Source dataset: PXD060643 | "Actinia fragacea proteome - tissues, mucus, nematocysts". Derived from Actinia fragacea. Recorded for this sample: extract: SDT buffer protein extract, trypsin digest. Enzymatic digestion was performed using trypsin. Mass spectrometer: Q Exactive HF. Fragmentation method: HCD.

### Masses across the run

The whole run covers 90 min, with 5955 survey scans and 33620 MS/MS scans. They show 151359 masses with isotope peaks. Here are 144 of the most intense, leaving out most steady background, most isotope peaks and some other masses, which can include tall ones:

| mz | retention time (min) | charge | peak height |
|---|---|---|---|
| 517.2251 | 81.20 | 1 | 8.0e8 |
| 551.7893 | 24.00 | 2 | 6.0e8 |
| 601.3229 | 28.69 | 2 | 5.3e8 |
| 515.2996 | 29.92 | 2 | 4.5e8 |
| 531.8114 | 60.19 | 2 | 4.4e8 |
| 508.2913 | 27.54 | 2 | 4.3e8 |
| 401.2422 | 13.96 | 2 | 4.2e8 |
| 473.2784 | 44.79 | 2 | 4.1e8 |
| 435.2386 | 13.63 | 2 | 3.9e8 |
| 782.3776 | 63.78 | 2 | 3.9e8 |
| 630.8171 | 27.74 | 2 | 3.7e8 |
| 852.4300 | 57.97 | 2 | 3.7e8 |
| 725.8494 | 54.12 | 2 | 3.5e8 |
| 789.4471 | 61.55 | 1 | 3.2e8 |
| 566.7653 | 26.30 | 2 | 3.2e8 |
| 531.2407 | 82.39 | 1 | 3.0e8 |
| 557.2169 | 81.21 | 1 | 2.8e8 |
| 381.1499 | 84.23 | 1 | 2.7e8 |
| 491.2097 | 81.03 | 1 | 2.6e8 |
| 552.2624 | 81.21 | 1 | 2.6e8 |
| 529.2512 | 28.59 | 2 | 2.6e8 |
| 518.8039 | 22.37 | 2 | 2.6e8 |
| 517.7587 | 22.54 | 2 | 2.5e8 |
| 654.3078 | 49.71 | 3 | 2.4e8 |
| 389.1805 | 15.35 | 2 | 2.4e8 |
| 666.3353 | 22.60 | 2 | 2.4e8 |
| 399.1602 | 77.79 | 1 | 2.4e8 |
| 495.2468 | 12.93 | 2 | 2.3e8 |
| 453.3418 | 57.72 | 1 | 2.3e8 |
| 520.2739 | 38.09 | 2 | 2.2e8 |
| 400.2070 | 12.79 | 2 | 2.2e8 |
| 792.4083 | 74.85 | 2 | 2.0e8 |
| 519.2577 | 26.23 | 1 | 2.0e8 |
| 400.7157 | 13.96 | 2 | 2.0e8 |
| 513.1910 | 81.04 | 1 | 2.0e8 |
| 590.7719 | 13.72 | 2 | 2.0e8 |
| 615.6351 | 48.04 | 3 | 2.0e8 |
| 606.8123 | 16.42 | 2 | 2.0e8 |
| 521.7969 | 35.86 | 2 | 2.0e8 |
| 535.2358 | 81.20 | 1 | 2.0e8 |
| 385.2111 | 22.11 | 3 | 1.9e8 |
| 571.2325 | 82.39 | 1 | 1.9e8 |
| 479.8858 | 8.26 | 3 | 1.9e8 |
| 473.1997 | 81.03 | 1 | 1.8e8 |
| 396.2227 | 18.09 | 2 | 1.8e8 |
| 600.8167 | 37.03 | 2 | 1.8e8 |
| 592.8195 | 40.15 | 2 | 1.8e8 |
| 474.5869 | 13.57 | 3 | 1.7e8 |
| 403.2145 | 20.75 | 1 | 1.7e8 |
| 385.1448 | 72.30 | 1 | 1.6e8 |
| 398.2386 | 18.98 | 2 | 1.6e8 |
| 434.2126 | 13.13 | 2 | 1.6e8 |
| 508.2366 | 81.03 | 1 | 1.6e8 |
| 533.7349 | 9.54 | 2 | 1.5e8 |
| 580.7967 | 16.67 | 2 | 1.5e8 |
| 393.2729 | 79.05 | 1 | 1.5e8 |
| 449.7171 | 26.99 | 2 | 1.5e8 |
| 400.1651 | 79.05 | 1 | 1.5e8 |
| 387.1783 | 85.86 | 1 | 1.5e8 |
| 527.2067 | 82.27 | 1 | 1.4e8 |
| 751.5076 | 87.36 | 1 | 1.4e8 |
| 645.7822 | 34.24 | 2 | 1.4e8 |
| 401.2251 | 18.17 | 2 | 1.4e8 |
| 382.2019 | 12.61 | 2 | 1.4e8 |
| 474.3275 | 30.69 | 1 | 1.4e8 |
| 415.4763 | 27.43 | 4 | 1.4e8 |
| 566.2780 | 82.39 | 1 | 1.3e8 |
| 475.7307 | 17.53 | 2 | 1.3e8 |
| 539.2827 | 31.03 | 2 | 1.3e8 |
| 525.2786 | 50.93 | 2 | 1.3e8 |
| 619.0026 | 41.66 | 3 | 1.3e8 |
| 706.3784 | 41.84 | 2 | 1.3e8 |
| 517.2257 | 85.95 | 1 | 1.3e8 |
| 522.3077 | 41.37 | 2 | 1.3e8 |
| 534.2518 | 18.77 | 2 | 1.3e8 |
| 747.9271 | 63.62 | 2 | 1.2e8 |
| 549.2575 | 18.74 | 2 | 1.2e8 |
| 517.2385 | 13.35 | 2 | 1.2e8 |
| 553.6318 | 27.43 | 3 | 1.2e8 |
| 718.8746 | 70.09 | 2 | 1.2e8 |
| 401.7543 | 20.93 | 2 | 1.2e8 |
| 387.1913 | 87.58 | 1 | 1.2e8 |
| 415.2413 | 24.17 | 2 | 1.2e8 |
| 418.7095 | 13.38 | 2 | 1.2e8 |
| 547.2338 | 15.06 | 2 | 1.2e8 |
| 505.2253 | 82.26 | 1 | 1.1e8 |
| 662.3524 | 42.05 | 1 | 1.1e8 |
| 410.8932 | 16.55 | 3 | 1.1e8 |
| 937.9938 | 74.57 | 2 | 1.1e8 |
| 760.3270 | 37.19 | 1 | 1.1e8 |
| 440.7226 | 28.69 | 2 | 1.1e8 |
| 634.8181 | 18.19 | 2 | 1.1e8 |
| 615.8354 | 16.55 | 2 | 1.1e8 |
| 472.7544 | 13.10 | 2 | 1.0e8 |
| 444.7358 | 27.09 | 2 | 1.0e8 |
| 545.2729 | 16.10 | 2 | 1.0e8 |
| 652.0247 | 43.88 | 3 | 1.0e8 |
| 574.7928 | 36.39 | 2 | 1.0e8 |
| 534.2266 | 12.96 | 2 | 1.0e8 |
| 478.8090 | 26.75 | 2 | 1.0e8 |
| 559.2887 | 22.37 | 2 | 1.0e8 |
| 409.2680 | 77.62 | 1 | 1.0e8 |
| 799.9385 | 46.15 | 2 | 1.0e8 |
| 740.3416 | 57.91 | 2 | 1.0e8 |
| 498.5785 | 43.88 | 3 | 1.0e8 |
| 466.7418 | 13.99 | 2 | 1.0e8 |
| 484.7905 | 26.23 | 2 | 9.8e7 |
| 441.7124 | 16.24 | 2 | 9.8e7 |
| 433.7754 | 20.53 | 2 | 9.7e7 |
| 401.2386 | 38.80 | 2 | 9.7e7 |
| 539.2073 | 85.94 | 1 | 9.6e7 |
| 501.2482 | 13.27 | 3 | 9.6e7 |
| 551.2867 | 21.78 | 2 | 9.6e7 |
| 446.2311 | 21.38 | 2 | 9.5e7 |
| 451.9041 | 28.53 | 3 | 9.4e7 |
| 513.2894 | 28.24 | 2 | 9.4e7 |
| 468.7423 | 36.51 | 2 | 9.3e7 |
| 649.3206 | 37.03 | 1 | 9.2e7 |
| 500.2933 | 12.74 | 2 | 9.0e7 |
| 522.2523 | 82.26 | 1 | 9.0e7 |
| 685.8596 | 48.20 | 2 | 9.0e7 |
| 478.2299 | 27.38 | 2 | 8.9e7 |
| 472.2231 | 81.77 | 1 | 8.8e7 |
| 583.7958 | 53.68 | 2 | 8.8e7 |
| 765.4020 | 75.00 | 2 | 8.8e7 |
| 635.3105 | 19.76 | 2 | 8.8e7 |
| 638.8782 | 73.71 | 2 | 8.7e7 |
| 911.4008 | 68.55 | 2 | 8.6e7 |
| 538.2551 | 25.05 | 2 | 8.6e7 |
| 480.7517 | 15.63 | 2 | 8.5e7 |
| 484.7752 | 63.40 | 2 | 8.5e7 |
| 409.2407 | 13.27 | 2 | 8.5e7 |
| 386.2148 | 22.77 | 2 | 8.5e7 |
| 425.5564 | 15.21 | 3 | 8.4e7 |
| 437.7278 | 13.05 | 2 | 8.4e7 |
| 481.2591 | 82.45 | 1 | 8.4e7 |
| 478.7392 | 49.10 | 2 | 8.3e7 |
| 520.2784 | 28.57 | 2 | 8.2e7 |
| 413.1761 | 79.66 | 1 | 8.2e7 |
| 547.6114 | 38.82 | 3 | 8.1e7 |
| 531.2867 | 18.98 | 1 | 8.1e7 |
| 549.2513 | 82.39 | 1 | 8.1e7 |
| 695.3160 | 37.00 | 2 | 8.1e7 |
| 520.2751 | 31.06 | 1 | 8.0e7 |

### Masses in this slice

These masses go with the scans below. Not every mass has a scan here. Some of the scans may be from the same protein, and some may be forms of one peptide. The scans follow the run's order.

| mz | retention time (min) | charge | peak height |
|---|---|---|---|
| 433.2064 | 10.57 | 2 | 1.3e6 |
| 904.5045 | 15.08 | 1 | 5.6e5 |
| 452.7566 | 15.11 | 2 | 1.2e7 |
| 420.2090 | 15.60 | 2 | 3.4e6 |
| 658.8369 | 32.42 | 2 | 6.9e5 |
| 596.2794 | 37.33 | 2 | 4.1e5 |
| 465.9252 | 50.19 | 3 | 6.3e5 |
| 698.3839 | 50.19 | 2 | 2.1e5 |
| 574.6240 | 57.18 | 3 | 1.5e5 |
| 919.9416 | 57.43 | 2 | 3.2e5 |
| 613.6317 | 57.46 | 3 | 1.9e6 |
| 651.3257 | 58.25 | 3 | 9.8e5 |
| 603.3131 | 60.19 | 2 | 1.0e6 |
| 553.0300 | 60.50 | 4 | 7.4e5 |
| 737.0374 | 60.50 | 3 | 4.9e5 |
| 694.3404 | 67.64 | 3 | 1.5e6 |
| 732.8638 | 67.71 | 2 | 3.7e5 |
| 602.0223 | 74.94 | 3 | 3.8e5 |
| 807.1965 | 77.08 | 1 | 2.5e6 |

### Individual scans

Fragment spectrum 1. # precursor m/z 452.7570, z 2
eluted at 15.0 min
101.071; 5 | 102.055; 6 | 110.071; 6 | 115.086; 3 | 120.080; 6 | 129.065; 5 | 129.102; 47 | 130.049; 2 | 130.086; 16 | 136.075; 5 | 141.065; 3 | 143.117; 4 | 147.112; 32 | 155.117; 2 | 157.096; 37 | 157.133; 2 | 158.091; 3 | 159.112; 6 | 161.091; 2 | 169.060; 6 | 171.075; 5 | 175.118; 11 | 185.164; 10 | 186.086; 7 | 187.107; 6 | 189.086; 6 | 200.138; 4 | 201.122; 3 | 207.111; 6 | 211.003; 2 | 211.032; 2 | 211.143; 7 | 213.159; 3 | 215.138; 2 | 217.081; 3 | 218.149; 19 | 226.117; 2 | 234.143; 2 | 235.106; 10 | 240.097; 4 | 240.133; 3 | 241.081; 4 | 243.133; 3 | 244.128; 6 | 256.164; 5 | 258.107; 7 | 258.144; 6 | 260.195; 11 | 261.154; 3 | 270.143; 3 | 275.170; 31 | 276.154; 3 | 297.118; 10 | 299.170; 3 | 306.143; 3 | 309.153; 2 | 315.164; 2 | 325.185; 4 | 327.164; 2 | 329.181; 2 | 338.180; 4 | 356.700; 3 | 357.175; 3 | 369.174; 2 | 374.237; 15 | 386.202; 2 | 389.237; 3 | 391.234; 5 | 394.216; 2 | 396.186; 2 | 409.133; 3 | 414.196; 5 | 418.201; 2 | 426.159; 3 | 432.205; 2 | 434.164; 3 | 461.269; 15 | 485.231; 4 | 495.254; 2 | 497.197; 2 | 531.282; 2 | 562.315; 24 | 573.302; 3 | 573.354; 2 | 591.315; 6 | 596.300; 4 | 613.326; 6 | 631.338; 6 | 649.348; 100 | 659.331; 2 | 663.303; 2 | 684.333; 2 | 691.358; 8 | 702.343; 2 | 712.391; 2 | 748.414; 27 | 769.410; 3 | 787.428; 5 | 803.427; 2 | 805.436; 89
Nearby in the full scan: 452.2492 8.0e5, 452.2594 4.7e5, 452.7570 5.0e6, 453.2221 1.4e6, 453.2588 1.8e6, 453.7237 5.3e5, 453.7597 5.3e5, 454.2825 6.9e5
Peptide call: VGVSTSVGAK
How sure: very strong, 99%
Peak identities: 101.071 is internal GA-CO; 129.065 is internal GA; 129.102 is a2; 130.086 is y1-NH3; 147.112 is y1; 157.096 is b2; 159.112 is internal VS-CO; 161.091 is internal ST-CO; 171.075 is internal ST-H2O; 187.107 is internal VS; 189.086 is internal ST; 200.138 is y2-H2O; 201.122 is y2-NH3; 218.149 is y2; 226.117 is internal GVS-H2O; 244.128 is internal GVS; 256.164 is b3; 258.144 is y3-NH3; 275.170 is y3; 315.164 is internal SVGA; 325.185 is b4-H2O; 374.237 is y4; 394.216 is y9-H2O++; 461.269 is y5; 562.315 is y6; 631.338 is y7-H2O; 649.348 is y7; 748.414 is y8; 787.428 is y9-H2O; 805.436 is y9

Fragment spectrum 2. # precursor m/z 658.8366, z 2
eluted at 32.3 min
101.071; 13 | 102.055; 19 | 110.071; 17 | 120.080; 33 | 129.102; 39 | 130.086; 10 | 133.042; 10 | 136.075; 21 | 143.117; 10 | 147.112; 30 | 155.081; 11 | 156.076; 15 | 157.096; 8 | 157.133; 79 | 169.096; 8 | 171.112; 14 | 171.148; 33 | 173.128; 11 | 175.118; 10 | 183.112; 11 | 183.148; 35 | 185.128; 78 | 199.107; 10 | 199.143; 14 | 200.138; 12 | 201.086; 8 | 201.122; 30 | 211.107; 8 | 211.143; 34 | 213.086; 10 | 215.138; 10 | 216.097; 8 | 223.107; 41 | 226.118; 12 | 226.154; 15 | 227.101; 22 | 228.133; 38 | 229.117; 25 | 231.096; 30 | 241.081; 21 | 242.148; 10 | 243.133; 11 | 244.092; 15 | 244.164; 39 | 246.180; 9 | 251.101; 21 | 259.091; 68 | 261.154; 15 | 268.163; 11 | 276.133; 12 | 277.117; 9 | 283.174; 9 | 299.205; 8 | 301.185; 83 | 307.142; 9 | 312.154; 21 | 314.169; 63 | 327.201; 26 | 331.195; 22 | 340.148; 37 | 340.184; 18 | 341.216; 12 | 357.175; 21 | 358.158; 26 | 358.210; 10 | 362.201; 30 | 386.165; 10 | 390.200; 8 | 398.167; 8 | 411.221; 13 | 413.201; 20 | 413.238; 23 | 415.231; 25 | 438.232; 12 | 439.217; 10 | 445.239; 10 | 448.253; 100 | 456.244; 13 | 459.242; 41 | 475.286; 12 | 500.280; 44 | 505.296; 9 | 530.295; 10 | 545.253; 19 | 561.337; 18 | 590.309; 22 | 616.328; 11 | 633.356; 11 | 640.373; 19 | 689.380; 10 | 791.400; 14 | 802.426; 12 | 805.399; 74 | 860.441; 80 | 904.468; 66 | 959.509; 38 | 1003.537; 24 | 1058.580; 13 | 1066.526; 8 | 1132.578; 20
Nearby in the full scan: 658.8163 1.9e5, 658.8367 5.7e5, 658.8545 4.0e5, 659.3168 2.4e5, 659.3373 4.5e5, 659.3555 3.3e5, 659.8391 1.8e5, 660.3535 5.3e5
Peptide call: EEVVGNVDITNK
How sure: very strong, 99%
Peak identities: 102.055 is a1; 129.102 is y1-H2O; 130.086 is y1-NH3; 147.112 is y1; 231.096 is a2; 241.081 is b2-H2O; 259.091 is b2; 261.154 is y2; 340.148 is b3-H2O; 358.158 is b3; 362.201 is y3; 386.165 is internal GNVD; 439.217 is b4-H2O; 475.286 is y4; 590.309 is y5; 689.380 is y6; 860.441 is y8; 959.509 is y9; 1058.580 is y10

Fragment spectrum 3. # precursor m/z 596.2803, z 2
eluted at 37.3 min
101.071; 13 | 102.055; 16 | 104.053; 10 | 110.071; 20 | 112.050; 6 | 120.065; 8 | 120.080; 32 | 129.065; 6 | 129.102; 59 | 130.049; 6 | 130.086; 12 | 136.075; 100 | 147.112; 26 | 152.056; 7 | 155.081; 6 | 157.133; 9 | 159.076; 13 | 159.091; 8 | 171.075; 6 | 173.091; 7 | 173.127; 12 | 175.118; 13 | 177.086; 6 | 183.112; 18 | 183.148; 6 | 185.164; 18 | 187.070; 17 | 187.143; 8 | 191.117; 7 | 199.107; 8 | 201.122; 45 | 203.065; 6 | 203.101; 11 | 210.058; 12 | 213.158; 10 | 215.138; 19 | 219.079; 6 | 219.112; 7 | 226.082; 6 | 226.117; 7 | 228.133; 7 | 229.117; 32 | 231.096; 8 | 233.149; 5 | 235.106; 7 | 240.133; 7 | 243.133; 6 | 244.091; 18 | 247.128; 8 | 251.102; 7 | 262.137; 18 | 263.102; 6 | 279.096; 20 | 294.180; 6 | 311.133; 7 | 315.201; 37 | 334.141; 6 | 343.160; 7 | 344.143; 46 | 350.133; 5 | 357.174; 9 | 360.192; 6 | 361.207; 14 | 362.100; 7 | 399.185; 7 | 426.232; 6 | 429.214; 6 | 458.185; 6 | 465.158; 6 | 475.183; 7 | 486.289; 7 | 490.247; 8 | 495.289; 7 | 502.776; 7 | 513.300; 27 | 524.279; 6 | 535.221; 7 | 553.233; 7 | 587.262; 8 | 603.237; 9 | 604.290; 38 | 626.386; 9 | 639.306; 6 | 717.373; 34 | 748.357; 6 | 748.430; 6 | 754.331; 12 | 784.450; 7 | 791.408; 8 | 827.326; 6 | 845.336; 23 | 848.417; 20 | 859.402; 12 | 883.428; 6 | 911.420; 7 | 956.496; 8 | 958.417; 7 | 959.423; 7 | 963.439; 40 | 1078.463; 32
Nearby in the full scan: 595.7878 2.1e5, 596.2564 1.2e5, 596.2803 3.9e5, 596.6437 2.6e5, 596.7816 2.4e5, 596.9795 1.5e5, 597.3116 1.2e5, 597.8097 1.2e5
Peptide call: LDDMINEVDK
How sure: very strong, 99%
Peak identities: 102.055 is immonium E; 104.053 is immonium M; 129.102 is y1-H2O; 130.086 is y1-NH3; 147.112 is y1; 201.122 is a2; 229.117 is b2; 262.137 is y2; 343.160 is internal NEV; 344.143 is b3; 357.174 is internal INE; 361.207 is y3; 362.100 is internal DDM; 458.185 is internal NEVD; 475.183 is b4; 490.247 is y4; 587.262 is y5-NH3; 604.290 is y5; 717.373 is y6; 848.417 is y7; 963.439 is y8; 1078.463 is y9

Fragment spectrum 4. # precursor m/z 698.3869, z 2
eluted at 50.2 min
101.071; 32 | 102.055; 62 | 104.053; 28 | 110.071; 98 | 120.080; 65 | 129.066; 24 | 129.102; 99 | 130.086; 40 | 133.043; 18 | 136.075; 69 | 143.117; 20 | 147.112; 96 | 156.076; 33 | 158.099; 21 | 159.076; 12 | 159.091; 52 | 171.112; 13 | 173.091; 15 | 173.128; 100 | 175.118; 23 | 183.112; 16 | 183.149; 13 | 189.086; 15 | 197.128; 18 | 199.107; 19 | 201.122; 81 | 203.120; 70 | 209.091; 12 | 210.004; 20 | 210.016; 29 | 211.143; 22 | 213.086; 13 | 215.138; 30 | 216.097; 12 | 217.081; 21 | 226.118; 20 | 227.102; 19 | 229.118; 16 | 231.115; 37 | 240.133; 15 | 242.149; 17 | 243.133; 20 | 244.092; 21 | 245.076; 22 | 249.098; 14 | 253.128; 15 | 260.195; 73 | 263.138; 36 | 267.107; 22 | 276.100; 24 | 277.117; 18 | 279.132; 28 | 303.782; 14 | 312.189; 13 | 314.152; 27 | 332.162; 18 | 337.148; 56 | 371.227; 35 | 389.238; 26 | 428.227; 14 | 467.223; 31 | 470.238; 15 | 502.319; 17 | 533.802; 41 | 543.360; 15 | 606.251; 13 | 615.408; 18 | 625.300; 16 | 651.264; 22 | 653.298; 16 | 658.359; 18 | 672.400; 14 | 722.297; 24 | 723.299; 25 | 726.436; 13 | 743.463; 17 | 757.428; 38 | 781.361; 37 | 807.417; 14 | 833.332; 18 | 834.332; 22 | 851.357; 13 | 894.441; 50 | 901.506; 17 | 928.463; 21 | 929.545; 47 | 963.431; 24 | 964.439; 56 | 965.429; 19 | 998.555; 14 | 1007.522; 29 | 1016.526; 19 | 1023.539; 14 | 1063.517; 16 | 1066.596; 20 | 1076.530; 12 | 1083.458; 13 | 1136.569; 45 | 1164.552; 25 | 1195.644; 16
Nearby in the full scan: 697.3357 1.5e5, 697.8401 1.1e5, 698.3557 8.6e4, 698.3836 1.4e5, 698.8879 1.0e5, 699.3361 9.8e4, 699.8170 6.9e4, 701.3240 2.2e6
Peptide call: SIEHWQLIELK
How sure: very strong, 99%
Peak identities: 101.071 is immonium Q; 102.055 is immonium E; 110.071 is immonium H; 129.102 is y1-H2O; 130.086 is y1-NH3; 147.112 is y1; 159.091 is immonium W; 173.128 is a2; 183.112 is b2-H2O; 201.122 is b2; 260.195 is y2; 371.227 is y3-H2O; 389.238 is y3; 428.227 is internal WQL; 467.223 is b4; 502.319 is y4; 533.802 is y8++; 615.408 is y5; 653.298 is b5; 726.436 is y6-NH3; 743.463 is y6; 781.361 is b6; 894.441 is b7; 929.545 is y7; 1007.522 is b8; 1066.596 is y8; 1136.569 is b9; 1195.644 is y9

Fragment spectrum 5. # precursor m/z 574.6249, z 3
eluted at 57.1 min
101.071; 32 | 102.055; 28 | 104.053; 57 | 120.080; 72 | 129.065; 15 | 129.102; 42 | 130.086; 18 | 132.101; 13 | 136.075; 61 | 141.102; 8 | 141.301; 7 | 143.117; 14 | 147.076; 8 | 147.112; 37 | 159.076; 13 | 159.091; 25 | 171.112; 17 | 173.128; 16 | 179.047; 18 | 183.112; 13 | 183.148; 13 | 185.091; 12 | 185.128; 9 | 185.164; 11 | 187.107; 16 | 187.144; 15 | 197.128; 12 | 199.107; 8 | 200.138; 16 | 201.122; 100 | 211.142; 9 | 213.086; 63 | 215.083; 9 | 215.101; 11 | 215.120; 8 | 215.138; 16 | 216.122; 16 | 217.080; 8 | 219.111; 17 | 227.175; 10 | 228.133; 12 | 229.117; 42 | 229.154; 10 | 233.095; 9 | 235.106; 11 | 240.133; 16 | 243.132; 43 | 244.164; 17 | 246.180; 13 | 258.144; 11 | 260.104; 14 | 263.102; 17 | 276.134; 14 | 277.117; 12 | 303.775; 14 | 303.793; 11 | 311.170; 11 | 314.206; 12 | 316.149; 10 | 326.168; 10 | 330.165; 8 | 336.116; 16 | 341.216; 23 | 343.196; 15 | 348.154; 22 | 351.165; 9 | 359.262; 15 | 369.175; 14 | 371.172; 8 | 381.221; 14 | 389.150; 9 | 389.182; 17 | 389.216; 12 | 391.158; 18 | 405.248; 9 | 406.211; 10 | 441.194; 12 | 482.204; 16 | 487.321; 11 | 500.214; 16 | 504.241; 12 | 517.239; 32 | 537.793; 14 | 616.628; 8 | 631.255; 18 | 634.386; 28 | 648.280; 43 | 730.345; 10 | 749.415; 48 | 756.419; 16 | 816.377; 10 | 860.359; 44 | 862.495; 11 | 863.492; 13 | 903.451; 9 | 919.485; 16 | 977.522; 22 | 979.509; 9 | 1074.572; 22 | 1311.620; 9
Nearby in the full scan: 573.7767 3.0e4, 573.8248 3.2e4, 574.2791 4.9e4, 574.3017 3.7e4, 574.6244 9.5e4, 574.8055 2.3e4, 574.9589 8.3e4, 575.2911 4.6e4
Peptide call: KEMQMPDIDFQLVK
How sure: very strong, 99%
Peak identities: 101.071 is immonium Q; 102.055 is immonium E; 104.053 is immonium M; 120.080 is immonium F; 129.102 is y1-H2O; 130.086 is y1-NH3; 147.112 is y1; 229.154 is y2-NH3; 240.133 is b2-H2O; 244.164 is y4++; 246.180 is y2; 258.144 is b2; 326.168 is internal PDI; 341.216 is internal QLV; 359.262 is y3; 371.172 is b3-H2O; 389.150 is internal EMQ; 389.182 is b3; 389.216 is internal FQL; 391.158 is internal DFQ; 441.194 is internal PDID; 487.321 is y4; 500.214 is b4-NH3; 504.241 is internal IDFQ; 517.239 is b4; 537.793 is y9++; 631.255 is b5-NH3; 634.386 is y5; 648.280 is b5; 749.415 is y6; 860.359 is b7; 862.495 is y7; 977.522 is y8; 1074.572 is y9

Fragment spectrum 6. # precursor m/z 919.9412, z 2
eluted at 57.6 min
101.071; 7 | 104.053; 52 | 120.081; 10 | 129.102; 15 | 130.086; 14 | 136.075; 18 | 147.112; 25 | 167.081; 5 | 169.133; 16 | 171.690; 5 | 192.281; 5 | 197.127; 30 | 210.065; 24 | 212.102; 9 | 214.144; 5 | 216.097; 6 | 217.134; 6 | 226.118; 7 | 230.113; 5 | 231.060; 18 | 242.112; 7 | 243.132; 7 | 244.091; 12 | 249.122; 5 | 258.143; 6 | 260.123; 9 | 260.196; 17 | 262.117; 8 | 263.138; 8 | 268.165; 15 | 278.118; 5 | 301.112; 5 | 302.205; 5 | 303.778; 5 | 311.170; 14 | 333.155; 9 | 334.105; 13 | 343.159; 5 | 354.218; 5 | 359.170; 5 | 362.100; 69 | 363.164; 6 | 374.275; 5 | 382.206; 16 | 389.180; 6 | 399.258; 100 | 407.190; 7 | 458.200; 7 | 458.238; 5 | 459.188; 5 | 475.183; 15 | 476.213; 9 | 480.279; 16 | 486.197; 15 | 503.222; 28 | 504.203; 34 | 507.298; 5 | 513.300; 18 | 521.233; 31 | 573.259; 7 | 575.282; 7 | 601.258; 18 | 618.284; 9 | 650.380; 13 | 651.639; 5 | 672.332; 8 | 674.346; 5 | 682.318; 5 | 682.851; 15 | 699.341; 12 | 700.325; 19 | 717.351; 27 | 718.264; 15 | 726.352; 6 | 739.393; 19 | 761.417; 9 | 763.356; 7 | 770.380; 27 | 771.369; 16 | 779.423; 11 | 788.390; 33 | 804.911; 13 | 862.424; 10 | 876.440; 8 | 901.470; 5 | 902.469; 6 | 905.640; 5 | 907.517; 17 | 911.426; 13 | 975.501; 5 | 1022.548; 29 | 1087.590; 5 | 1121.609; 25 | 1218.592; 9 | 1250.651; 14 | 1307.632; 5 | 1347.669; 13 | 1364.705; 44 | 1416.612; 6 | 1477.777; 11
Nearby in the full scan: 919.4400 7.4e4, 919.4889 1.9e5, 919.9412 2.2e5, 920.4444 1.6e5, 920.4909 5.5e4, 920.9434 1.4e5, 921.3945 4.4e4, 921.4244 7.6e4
Peptide call: DDMINEVDKEGLGYIK
How sure: very strong, 99%
Peak identities: 104.053 is immonium M; 129.102 is y1-H2O; 130.086 is y1-NH3; 136.075 is immonium Y; 147.112 is y1; 231.060 is b2; 260.196 is y2; 334.105 is a3; 343.159 is internal NEV; 359.170 is internal MIN; 362.100 is b3; 475.183 is b4; 480.279 is y4; 650.380 is y6; 674.346 is y12-NH3++; 682.851 is y12++; 718.264 is b6; 739.393 is y13++; 761.417 is y7-H2O; 779.423 is y7; 804.911 is y14++; 862.424 is y15++; 907.517 is y8; 911.426 is precursor-NH3++; 1022.548 is y9; 1121.609 is y10; 1250.651 is y11; 1347.669 is y12-NH3; 1364.705 is y12; 1416.612 is b13; 1477.777 is y13

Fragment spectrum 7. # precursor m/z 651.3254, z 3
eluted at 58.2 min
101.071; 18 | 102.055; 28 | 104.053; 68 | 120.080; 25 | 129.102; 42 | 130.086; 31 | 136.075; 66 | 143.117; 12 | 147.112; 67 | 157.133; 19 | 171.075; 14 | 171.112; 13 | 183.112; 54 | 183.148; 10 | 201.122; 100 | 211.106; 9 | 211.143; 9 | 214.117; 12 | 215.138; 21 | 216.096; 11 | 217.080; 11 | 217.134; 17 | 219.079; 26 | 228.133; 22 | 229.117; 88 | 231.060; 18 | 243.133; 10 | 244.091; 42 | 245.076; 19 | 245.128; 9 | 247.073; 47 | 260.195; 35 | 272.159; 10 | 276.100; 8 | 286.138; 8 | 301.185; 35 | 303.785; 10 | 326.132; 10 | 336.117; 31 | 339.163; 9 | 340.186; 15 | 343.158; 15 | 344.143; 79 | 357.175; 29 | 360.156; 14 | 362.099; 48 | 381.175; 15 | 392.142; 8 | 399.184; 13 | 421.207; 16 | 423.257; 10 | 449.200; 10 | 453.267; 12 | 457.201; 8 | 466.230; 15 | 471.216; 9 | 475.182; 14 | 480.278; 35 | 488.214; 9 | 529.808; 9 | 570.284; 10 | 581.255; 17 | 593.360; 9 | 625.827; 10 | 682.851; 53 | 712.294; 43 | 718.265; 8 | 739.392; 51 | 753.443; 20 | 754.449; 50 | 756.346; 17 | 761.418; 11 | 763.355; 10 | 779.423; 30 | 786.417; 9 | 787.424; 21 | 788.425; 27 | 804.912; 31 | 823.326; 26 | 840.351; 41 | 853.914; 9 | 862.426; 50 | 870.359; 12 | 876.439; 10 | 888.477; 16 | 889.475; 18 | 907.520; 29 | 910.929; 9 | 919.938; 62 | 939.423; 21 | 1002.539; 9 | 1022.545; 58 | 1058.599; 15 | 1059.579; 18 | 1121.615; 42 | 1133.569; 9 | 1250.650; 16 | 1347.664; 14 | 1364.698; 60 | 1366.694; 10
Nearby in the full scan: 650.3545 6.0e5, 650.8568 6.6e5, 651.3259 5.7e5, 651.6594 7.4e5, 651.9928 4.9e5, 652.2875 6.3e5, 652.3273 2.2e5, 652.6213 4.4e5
Relative to scan 6, this peptide measures about 113.09 Da heavier. Recurring here: that scan's y9, y10, y11, y12, y12++, y13++, y14++ and y15++. Shifted by that mass: that scan's b2 to 344.143 (b3 here), b3 to 475.182 (b4 here).
Peptide call: LDDMINEVDKEGLGYIK
How sure: very strong, 99%
Peak identities: 102.055 is immonium E; 104.053 is immonium M; 129.102 is y1-H2O; 130.086 is y1-NH3; 136.075 is immonium Y; 143.117 is internal GL-CO; 147.112 is y1; 171.112 is internal GL; 201.122 is a2; 211.106 is b2-H2O; 216.096 is internal NE-CO; 217.134 is internal MI-CO; 219.079 is internal DM-CO; 228.133 is internal IN; 229.117 is b2; 231.060 is internal DD; 244.091 is internal NE; 245.128 is internal MI; 247.073 is internal DM; 260.195 is y2; 326.132 is b3-H2O; 339.163 is internal INE-H2O; 343.158 is internal NEV; 344.143 is b3; 357.175 is internal INE; 360.156 is internal DMI; 362.099 is internal DDM; 423.257 is y3; 475.182 is b4; 480.278 is y4; 488.214 is internal MINE; 593.360 is y5; 625.827 is y11++; 682.851 is y12++; 739.392 is y13++; 756.346 is b14-H2O++; 761.418 is y7-H2O; 779.423 is y7; 804.912 is y14++; 853.914 is y15-NH3++; 862.426 is y15++; 907.520 is y8; 910.929 is y16-H2O++; 919.938 is y16++; 1022.545 is y9; 1121.615 is y10; 1250.650 is y11; 1347.664 is y12-NH3; 1364.698 is y12

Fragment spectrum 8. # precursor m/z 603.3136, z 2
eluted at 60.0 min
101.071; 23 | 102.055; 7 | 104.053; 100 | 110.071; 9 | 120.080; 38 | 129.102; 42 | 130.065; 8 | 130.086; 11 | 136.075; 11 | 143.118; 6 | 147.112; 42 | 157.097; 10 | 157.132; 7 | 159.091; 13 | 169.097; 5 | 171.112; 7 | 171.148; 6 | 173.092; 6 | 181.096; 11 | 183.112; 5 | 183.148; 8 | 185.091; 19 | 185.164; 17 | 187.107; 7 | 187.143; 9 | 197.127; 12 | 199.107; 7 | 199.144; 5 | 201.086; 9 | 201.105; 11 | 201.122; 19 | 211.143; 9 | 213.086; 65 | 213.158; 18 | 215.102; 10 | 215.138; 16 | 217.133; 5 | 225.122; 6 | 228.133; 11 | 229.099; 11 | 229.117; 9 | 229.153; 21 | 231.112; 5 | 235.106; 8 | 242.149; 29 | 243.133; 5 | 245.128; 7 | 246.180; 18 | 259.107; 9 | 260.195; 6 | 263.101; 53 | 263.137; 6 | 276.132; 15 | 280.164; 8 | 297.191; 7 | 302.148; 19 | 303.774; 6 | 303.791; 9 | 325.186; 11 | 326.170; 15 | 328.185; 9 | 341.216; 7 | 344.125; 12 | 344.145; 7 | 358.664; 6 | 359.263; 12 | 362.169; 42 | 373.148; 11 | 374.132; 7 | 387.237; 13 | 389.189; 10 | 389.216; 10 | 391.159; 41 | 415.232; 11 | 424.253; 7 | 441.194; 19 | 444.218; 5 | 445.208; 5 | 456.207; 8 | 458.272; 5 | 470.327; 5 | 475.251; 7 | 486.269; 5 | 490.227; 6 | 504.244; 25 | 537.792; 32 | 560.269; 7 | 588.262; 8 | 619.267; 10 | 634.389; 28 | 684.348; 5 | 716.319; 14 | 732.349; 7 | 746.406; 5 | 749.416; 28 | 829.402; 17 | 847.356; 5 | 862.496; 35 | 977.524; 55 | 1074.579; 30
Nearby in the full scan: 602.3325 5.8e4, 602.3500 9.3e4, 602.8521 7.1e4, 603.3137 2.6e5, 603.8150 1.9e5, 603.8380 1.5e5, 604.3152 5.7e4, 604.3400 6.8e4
Compared with scan 5, this peptide measures about 516.24 Da lighter. Shared peaks include scan 5's y2, y3, y5, y6, y7, y8, y9 and y9++. Moved by the same mass: scan 5's b7 to 344.125 (b3 here).
Peptide call: MPDIDFQLVK
How sure: very strong, 99%
Peak identities: 101.071 is immonium Q; 104.053 is immonium M; 120.080 is immonium F; 129.102 is y1-H2O; 130.086 is y1-NH3; 147.112 is y1; 201.105 is a2; 229.099 is b2; 229.153 is y2-NH3; 246.180 is y2; 326.170 is internal PDI; 341.216 is internal QLV; 344.125 is b3; 344.145 is internal DID; 359.263 is y3; 389.216 is internal FQL; 391.159 is internal DFQ; 441.194 is internal PDID; 504.244 is internal IDFQ; 537.792 is y9++; 588.262 is internal PDIDF; 634.389 is y5; 716.319 is internal PDIDFQ; 749.416 is y6; 847.356 is b7; 862.496 is y7; 977.524 is y8; 1074.579 is y9

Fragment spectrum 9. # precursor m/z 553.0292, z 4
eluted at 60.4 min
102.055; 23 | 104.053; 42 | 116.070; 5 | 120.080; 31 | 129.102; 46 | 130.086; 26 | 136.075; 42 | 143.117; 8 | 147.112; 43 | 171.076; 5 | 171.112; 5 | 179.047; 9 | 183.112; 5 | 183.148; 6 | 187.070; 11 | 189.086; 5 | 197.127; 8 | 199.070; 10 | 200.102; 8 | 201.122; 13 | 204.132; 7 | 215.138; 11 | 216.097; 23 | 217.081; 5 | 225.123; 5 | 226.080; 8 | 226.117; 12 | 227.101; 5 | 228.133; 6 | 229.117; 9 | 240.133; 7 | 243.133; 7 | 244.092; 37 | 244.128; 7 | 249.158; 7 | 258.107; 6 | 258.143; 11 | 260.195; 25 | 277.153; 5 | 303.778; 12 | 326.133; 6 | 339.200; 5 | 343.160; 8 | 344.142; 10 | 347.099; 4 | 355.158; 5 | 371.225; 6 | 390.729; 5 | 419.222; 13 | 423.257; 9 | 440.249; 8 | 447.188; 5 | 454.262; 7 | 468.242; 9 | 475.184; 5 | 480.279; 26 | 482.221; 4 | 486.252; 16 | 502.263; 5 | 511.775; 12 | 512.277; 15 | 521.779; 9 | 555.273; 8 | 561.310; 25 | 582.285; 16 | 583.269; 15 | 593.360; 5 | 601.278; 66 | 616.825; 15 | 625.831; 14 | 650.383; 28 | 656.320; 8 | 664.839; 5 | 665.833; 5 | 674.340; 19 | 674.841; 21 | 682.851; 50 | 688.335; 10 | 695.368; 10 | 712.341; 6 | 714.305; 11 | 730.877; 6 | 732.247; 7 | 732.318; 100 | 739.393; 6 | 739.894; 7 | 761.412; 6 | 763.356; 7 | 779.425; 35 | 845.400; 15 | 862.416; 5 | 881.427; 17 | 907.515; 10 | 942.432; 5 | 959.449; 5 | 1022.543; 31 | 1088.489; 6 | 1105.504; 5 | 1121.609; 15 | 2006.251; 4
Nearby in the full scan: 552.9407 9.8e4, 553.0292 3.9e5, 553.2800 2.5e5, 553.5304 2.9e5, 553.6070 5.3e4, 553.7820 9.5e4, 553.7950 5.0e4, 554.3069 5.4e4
Compared with scan 7, the neutral mass is about 257.13 Da heavier. Shared peaks include scan 7's y5, y7, y8, y9, y10, y11++, y12++ and y13++. Shifted by that mass: scan 7's b2 to 486.252 (b4 here), b3 to 601.278 (b5 here), b4 to 732.318 (b6 here).
Peptide call: KELDDMINEVDKEGLGYIK
How sure: very strong, 99%
Peak identities: 102.055 is immonium E; 104.053 is immonium M; 129.102 is y1-H2O; 130.086 is y1-NH3; 136.075 is immonium Y; 143.117 is internal GL-CO; 147.112 is y1; 171.112 is internal GL; 187.070 is internal EG; 201.122 is internal LD-CO; 215.138 is internal EL-CO; 216.097 is internal NE-CO; 225.123 is internal EL-H2O; 226.080 is internal NE-H2O; 228.133 is internal IN; 229.117 is internal LD; 240.133 is b2-H2O; 243.133 is internal EL; 244.092 is internal NE; 244.128 is internal DK; 249.158 is internal YI-CO; 258.143 is b2; 260.195 is y2; 277.153 is internal YI; 343.160 is internal NEV; 344.142 is internal LDD; 371.225 is b3; 423.257 is y3; 454.262 is y8++; 468.242 is b4-H2O; 475.184 is internal LDDM; 480.279 is y4; 486.252 is b4; 511.775 is y9++; 561.310 is y10++; 583.269 is b5-H2O; 593.360 is y5; 601.278 is b5; 616.825 is y11-H2O++; 625.831 is y11++; 650.383 is y6; 674.340 is y12-NH3++; 674.841 is y12-NH3++ M+1; 682.851 is y12++; 688.335 is b18+++; 714.305 is b6-H2O; 730.877 is y13-NH3++; 732.318 is b6; 739.393 is y13++; 739.894 is y13++ M+1; 761.412 is y7-H2O; 779.425 is y7; 845.400 is b7; 907.515 is y8; 959.449 is b8; 1022.543 is y9; 1088.489 is b9; 1121.609 is y10

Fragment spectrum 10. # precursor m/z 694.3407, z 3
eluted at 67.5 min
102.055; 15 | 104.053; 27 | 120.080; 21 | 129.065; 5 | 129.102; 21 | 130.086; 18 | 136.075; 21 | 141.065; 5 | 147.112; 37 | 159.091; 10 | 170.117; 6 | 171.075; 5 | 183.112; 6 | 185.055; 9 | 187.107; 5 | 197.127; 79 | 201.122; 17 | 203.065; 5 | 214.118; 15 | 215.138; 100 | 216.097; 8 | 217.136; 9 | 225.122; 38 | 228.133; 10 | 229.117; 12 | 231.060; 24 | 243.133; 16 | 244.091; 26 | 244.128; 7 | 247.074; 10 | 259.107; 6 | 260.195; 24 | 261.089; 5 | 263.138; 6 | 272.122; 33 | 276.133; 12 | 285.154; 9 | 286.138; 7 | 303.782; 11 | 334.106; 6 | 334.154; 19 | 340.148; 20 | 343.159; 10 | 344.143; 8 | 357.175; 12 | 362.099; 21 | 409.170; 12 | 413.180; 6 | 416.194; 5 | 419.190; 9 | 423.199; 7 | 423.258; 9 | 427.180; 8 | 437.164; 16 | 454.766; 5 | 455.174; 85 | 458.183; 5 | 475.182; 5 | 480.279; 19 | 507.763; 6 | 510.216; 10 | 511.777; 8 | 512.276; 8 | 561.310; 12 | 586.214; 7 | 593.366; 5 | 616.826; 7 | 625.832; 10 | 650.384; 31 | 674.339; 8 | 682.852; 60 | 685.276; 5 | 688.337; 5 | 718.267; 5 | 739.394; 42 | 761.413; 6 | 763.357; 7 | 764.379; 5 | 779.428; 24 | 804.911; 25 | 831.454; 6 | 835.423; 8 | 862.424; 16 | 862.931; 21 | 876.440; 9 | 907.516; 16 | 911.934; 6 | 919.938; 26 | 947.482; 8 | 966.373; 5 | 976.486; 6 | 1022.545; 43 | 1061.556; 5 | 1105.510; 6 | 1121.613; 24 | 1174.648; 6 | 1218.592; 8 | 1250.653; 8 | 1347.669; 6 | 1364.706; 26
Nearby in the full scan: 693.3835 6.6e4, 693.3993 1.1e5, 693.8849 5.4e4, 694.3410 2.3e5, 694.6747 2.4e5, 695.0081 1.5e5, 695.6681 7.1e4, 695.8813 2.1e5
Against scan 9, this peptide measures about 128.09 Da lighter. The peaks in common include that scan's y8, y9, y9++, y10, y10++, y11++, y12++ and y13++. Shifted by that mass: that scan's b3 to 243.133 (b2 here).
Peptide call: ELDDMINEVDKEGLGYIK
How sure: very strong, 99%
Peak identities: 102.055 is a1; 104.053 is immonium M; 129.102 is y1-H2O; 130.086 is y1-NH3; 136.075 is immonium Y; 147.112 is y1; 201.122 is internal LD-CO; 203.065 is internal DD-CO; 215.138 is a2; 216.097 is internal NE-CO; 225.122 is b2-H2O; 228.133 is internal IN; 229.117 is internal LD; 231.060 is internal DD; 243.133 is b2; 244.091 is internal NE; 244.128 is internal DK; 247.074 is internal DM; 260.195 is y2; 340.148 is b3-H2O; 343.159 is internal NEV; 344.143 is internal LDD; 357.175 is internal INE; 362.099 is internal DDM; 423.258 is y3; 455.174 is b4-H2O; 458.183 is internal NEVD; 475.182 is internal LDDM; 480.279 is y4; 511.777 is y9++; 512.276 is y9++ M+1; 561.310 is y10++; 586.214 is b5-H2O; 593.366 is y5; 616.826 is y11-H2O++; 625.832 is y11++; 650.384 is y6; 674.339 is y12-NH3++; 682.852 is y12++; 688.337 is precursor-H2O+++; 739.394 is y13++; 761.413 is y7-H2O; 779.428 is y7; 804.911 is y14++; 862.424 is y15++; 862.931 is y15++ M+1; 907.516 is y8; 919.938 is y16++; 976.486 is y17++; 1022.545 is y9; 1121.613 is y10; 1250.653 is y11; 1347.669 is y12-NH3; 1364.706 is y12

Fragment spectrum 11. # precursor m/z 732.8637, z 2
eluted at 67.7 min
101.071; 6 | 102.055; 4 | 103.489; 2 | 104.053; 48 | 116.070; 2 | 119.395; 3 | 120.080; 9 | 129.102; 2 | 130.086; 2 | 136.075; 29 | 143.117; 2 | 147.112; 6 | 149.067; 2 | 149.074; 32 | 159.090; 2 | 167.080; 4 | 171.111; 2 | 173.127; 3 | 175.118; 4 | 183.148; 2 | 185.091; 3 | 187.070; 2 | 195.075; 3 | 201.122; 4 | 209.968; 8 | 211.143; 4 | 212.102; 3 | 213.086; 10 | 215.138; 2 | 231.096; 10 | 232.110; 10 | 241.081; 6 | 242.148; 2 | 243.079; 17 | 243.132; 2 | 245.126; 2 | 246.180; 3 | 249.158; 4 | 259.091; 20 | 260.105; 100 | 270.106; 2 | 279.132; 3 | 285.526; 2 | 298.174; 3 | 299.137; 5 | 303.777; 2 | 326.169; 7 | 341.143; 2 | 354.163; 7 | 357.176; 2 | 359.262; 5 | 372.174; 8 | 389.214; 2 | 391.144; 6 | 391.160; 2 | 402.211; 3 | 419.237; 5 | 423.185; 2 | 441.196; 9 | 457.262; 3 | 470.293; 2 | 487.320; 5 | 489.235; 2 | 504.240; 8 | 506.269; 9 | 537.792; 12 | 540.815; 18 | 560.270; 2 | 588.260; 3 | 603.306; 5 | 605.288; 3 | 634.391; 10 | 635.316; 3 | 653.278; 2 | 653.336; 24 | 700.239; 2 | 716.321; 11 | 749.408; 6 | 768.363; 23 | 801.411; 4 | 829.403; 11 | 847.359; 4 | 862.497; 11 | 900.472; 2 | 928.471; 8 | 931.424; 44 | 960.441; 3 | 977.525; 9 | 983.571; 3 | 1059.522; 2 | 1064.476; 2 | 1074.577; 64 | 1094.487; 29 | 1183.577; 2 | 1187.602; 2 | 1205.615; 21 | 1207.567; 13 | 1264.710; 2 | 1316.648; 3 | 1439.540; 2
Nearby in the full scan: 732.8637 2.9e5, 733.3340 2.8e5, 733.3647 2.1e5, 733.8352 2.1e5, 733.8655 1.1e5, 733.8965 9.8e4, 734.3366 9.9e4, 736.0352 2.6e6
Against scan 5, the neutral mass is about 257.14 Da lighter. Recurring here: that scan's y3, y4, y5, y6, y7, y8, y9 and y9++. Shifted by that mass: that scan's b4 to 260.105 (b2 here), b5 to 391.144 (b3 here).
Peptide call: MQMPDIDFQLVK
How sure: very strong, 99%
Peak identities: 101.071 is immonium Q; 104.053 is immonium M; 120.080 is immonium F; 129.102 is y1-H2O; 130.086 is y1-NH3; 147.112 is y1; 185.091 is internal PD-CO; 213.086 is internal PD; 232.110 is a2; 242.148 is internal QL; 243.079 is b2-NH3; 246.180 is y2; 260.105 is b2; 326.169 is internal PDI; 359.262 is y3; 389.214 is internal FQL; 391.144 is b3; 391.160 is internal DFQ; 441.196 is internal PDID; 470.293 is y4-NH3; 487.320 is y4; 504.240 is internal IDFQ; 537.792 is y9++; 588.260 is internal PDIDF; 603.306 is y10++; 634.391 is y5; 716.321 is internal PDIDFQ; 749.408 is y6; 862.497 is y7; 977.525 is y8; 1074.577 is y9; 1187.602 is y10-H2O; 1205.615 is y10; 1316.648 is y11-NH3

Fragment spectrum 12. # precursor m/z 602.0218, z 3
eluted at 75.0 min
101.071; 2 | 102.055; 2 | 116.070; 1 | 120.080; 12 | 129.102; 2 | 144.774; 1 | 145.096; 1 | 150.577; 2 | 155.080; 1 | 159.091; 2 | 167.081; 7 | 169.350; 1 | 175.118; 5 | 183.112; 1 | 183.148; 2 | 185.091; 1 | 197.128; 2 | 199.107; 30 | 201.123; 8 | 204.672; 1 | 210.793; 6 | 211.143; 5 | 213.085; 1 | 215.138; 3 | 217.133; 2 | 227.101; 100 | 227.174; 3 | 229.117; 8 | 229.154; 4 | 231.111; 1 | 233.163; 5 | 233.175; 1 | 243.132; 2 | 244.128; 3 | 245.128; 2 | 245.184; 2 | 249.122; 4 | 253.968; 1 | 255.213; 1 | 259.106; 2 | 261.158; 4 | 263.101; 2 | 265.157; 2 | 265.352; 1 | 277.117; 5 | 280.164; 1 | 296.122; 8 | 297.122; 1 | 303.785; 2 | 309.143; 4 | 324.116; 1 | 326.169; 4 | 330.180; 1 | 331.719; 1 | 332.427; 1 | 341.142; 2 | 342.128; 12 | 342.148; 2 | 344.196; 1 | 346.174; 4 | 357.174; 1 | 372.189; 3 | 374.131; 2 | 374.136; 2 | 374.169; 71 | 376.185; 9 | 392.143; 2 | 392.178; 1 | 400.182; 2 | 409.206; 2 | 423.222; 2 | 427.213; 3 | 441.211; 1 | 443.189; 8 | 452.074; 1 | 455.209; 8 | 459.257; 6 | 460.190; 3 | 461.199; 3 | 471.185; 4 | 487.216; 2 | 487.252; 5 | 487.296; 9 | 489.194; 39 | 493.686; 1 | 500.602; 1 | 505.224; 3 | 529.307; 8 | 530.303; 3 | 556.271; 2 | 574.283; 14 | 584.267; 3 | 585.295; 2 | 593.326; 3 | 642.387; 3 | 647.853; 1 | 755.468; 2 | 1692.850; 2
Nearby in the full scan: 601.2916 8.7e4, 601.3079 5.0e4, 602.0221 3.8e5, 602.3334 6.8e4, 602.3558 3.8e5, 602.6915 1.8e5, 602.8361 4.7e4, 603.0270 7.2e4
Peptide call: no peptide assigned

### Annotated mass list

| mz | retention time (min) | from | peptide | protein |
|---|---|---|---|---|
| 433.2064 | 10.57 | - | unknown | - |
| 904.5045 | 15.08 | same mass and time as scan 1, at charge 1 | VGVSTSVGAK | Uncharacterized protein LOC116287466 (A0A6P8H327) |
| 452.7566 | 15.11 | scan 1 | VGVSTSVGAK | Uncharacterized protein LOC116287466 (A0A6P8H327) |
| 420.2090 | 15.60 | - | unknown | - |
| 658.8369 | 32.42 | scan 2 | EEVVGNVDITNK | Alpha-adducin-like (A0A6P8HNR1) |
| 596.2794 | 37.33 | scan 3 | LDDMINEVDK | Calmodulin-like protein 12 (A0A6P8IVY0) |
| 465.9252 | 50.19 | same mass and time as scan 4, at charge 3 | SIEHWQLIELK | Golgi apparatus protein 1-like isoform X1 (A0A6P8HIS0) |
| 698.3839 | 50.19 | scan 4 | SIEHWQLIELK | Golgi apparatus protein 1-like isoform X1 (A0A6P8HIS0) |
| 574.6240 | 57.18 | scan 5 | KEMQMPDIDFQLVK | Golgi apparatus protein 1-like isoform X1 (A0A6P8HIS0) |
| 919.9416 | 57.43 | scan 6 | DDMINEVDKEGLGYIK | Calmodulin-like protein 12 (A0A6P8IVY0) |
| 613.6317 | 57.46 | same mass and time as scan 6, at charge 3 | DDMINEVDKEGLGYIK | Calmodulin-like protein 12 (A0A6P8IVY0) |
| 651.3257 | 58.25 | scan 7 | LDDMINEVDKEGLGYIK | Calmodulin-like protein 12 (A0A6P8IVY0) |
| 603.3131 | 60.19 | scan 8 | MPDIDFQLVK | Golgi apparatus protein 1-like isoform X1 (A0A6P8HIS0) |
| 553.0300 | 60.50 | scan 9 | KELDDMINEVDKEGLGYIK | Calmodulin-like protein 12 (A0A6P8IVY0) |
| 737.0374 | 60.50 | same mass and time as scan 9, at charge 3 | KELDDMINEVDKEGLGYIK | Calmodulin-like protein 12 (A0A6P8IVY0) |
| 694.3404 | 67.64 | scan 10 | ELDDMINEVDKEGLGYIK | Calmodulin-like protein 12 (A0A6P8IVY0) |
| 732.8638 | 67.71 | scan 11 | MQMPDIDFQLVK | Golgi apparatus protein 1-like isoform X1 (A0A6P8HIS0) |
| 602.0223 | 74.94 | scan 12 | unknown | - |
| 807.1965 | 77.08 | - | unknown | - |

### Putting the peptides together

- Scans 3, 6, 7, 9 and 10: 5 peptides of Calmodulin-like protein 12 (LOC116305655, A0A6P8IVY0, Actinia tenebrosa). These scans cover residues 228-246 of its 327 residues.
- Scans 4, 5, 8 and 11: 4 peptides of Golgi apparatus protein 1-like isoform X1 (LOC116292546, A0A6P8HIS0, Actinia tenebrosa). These scans cover residues 712-722 and 843-856 of its 1141 residues.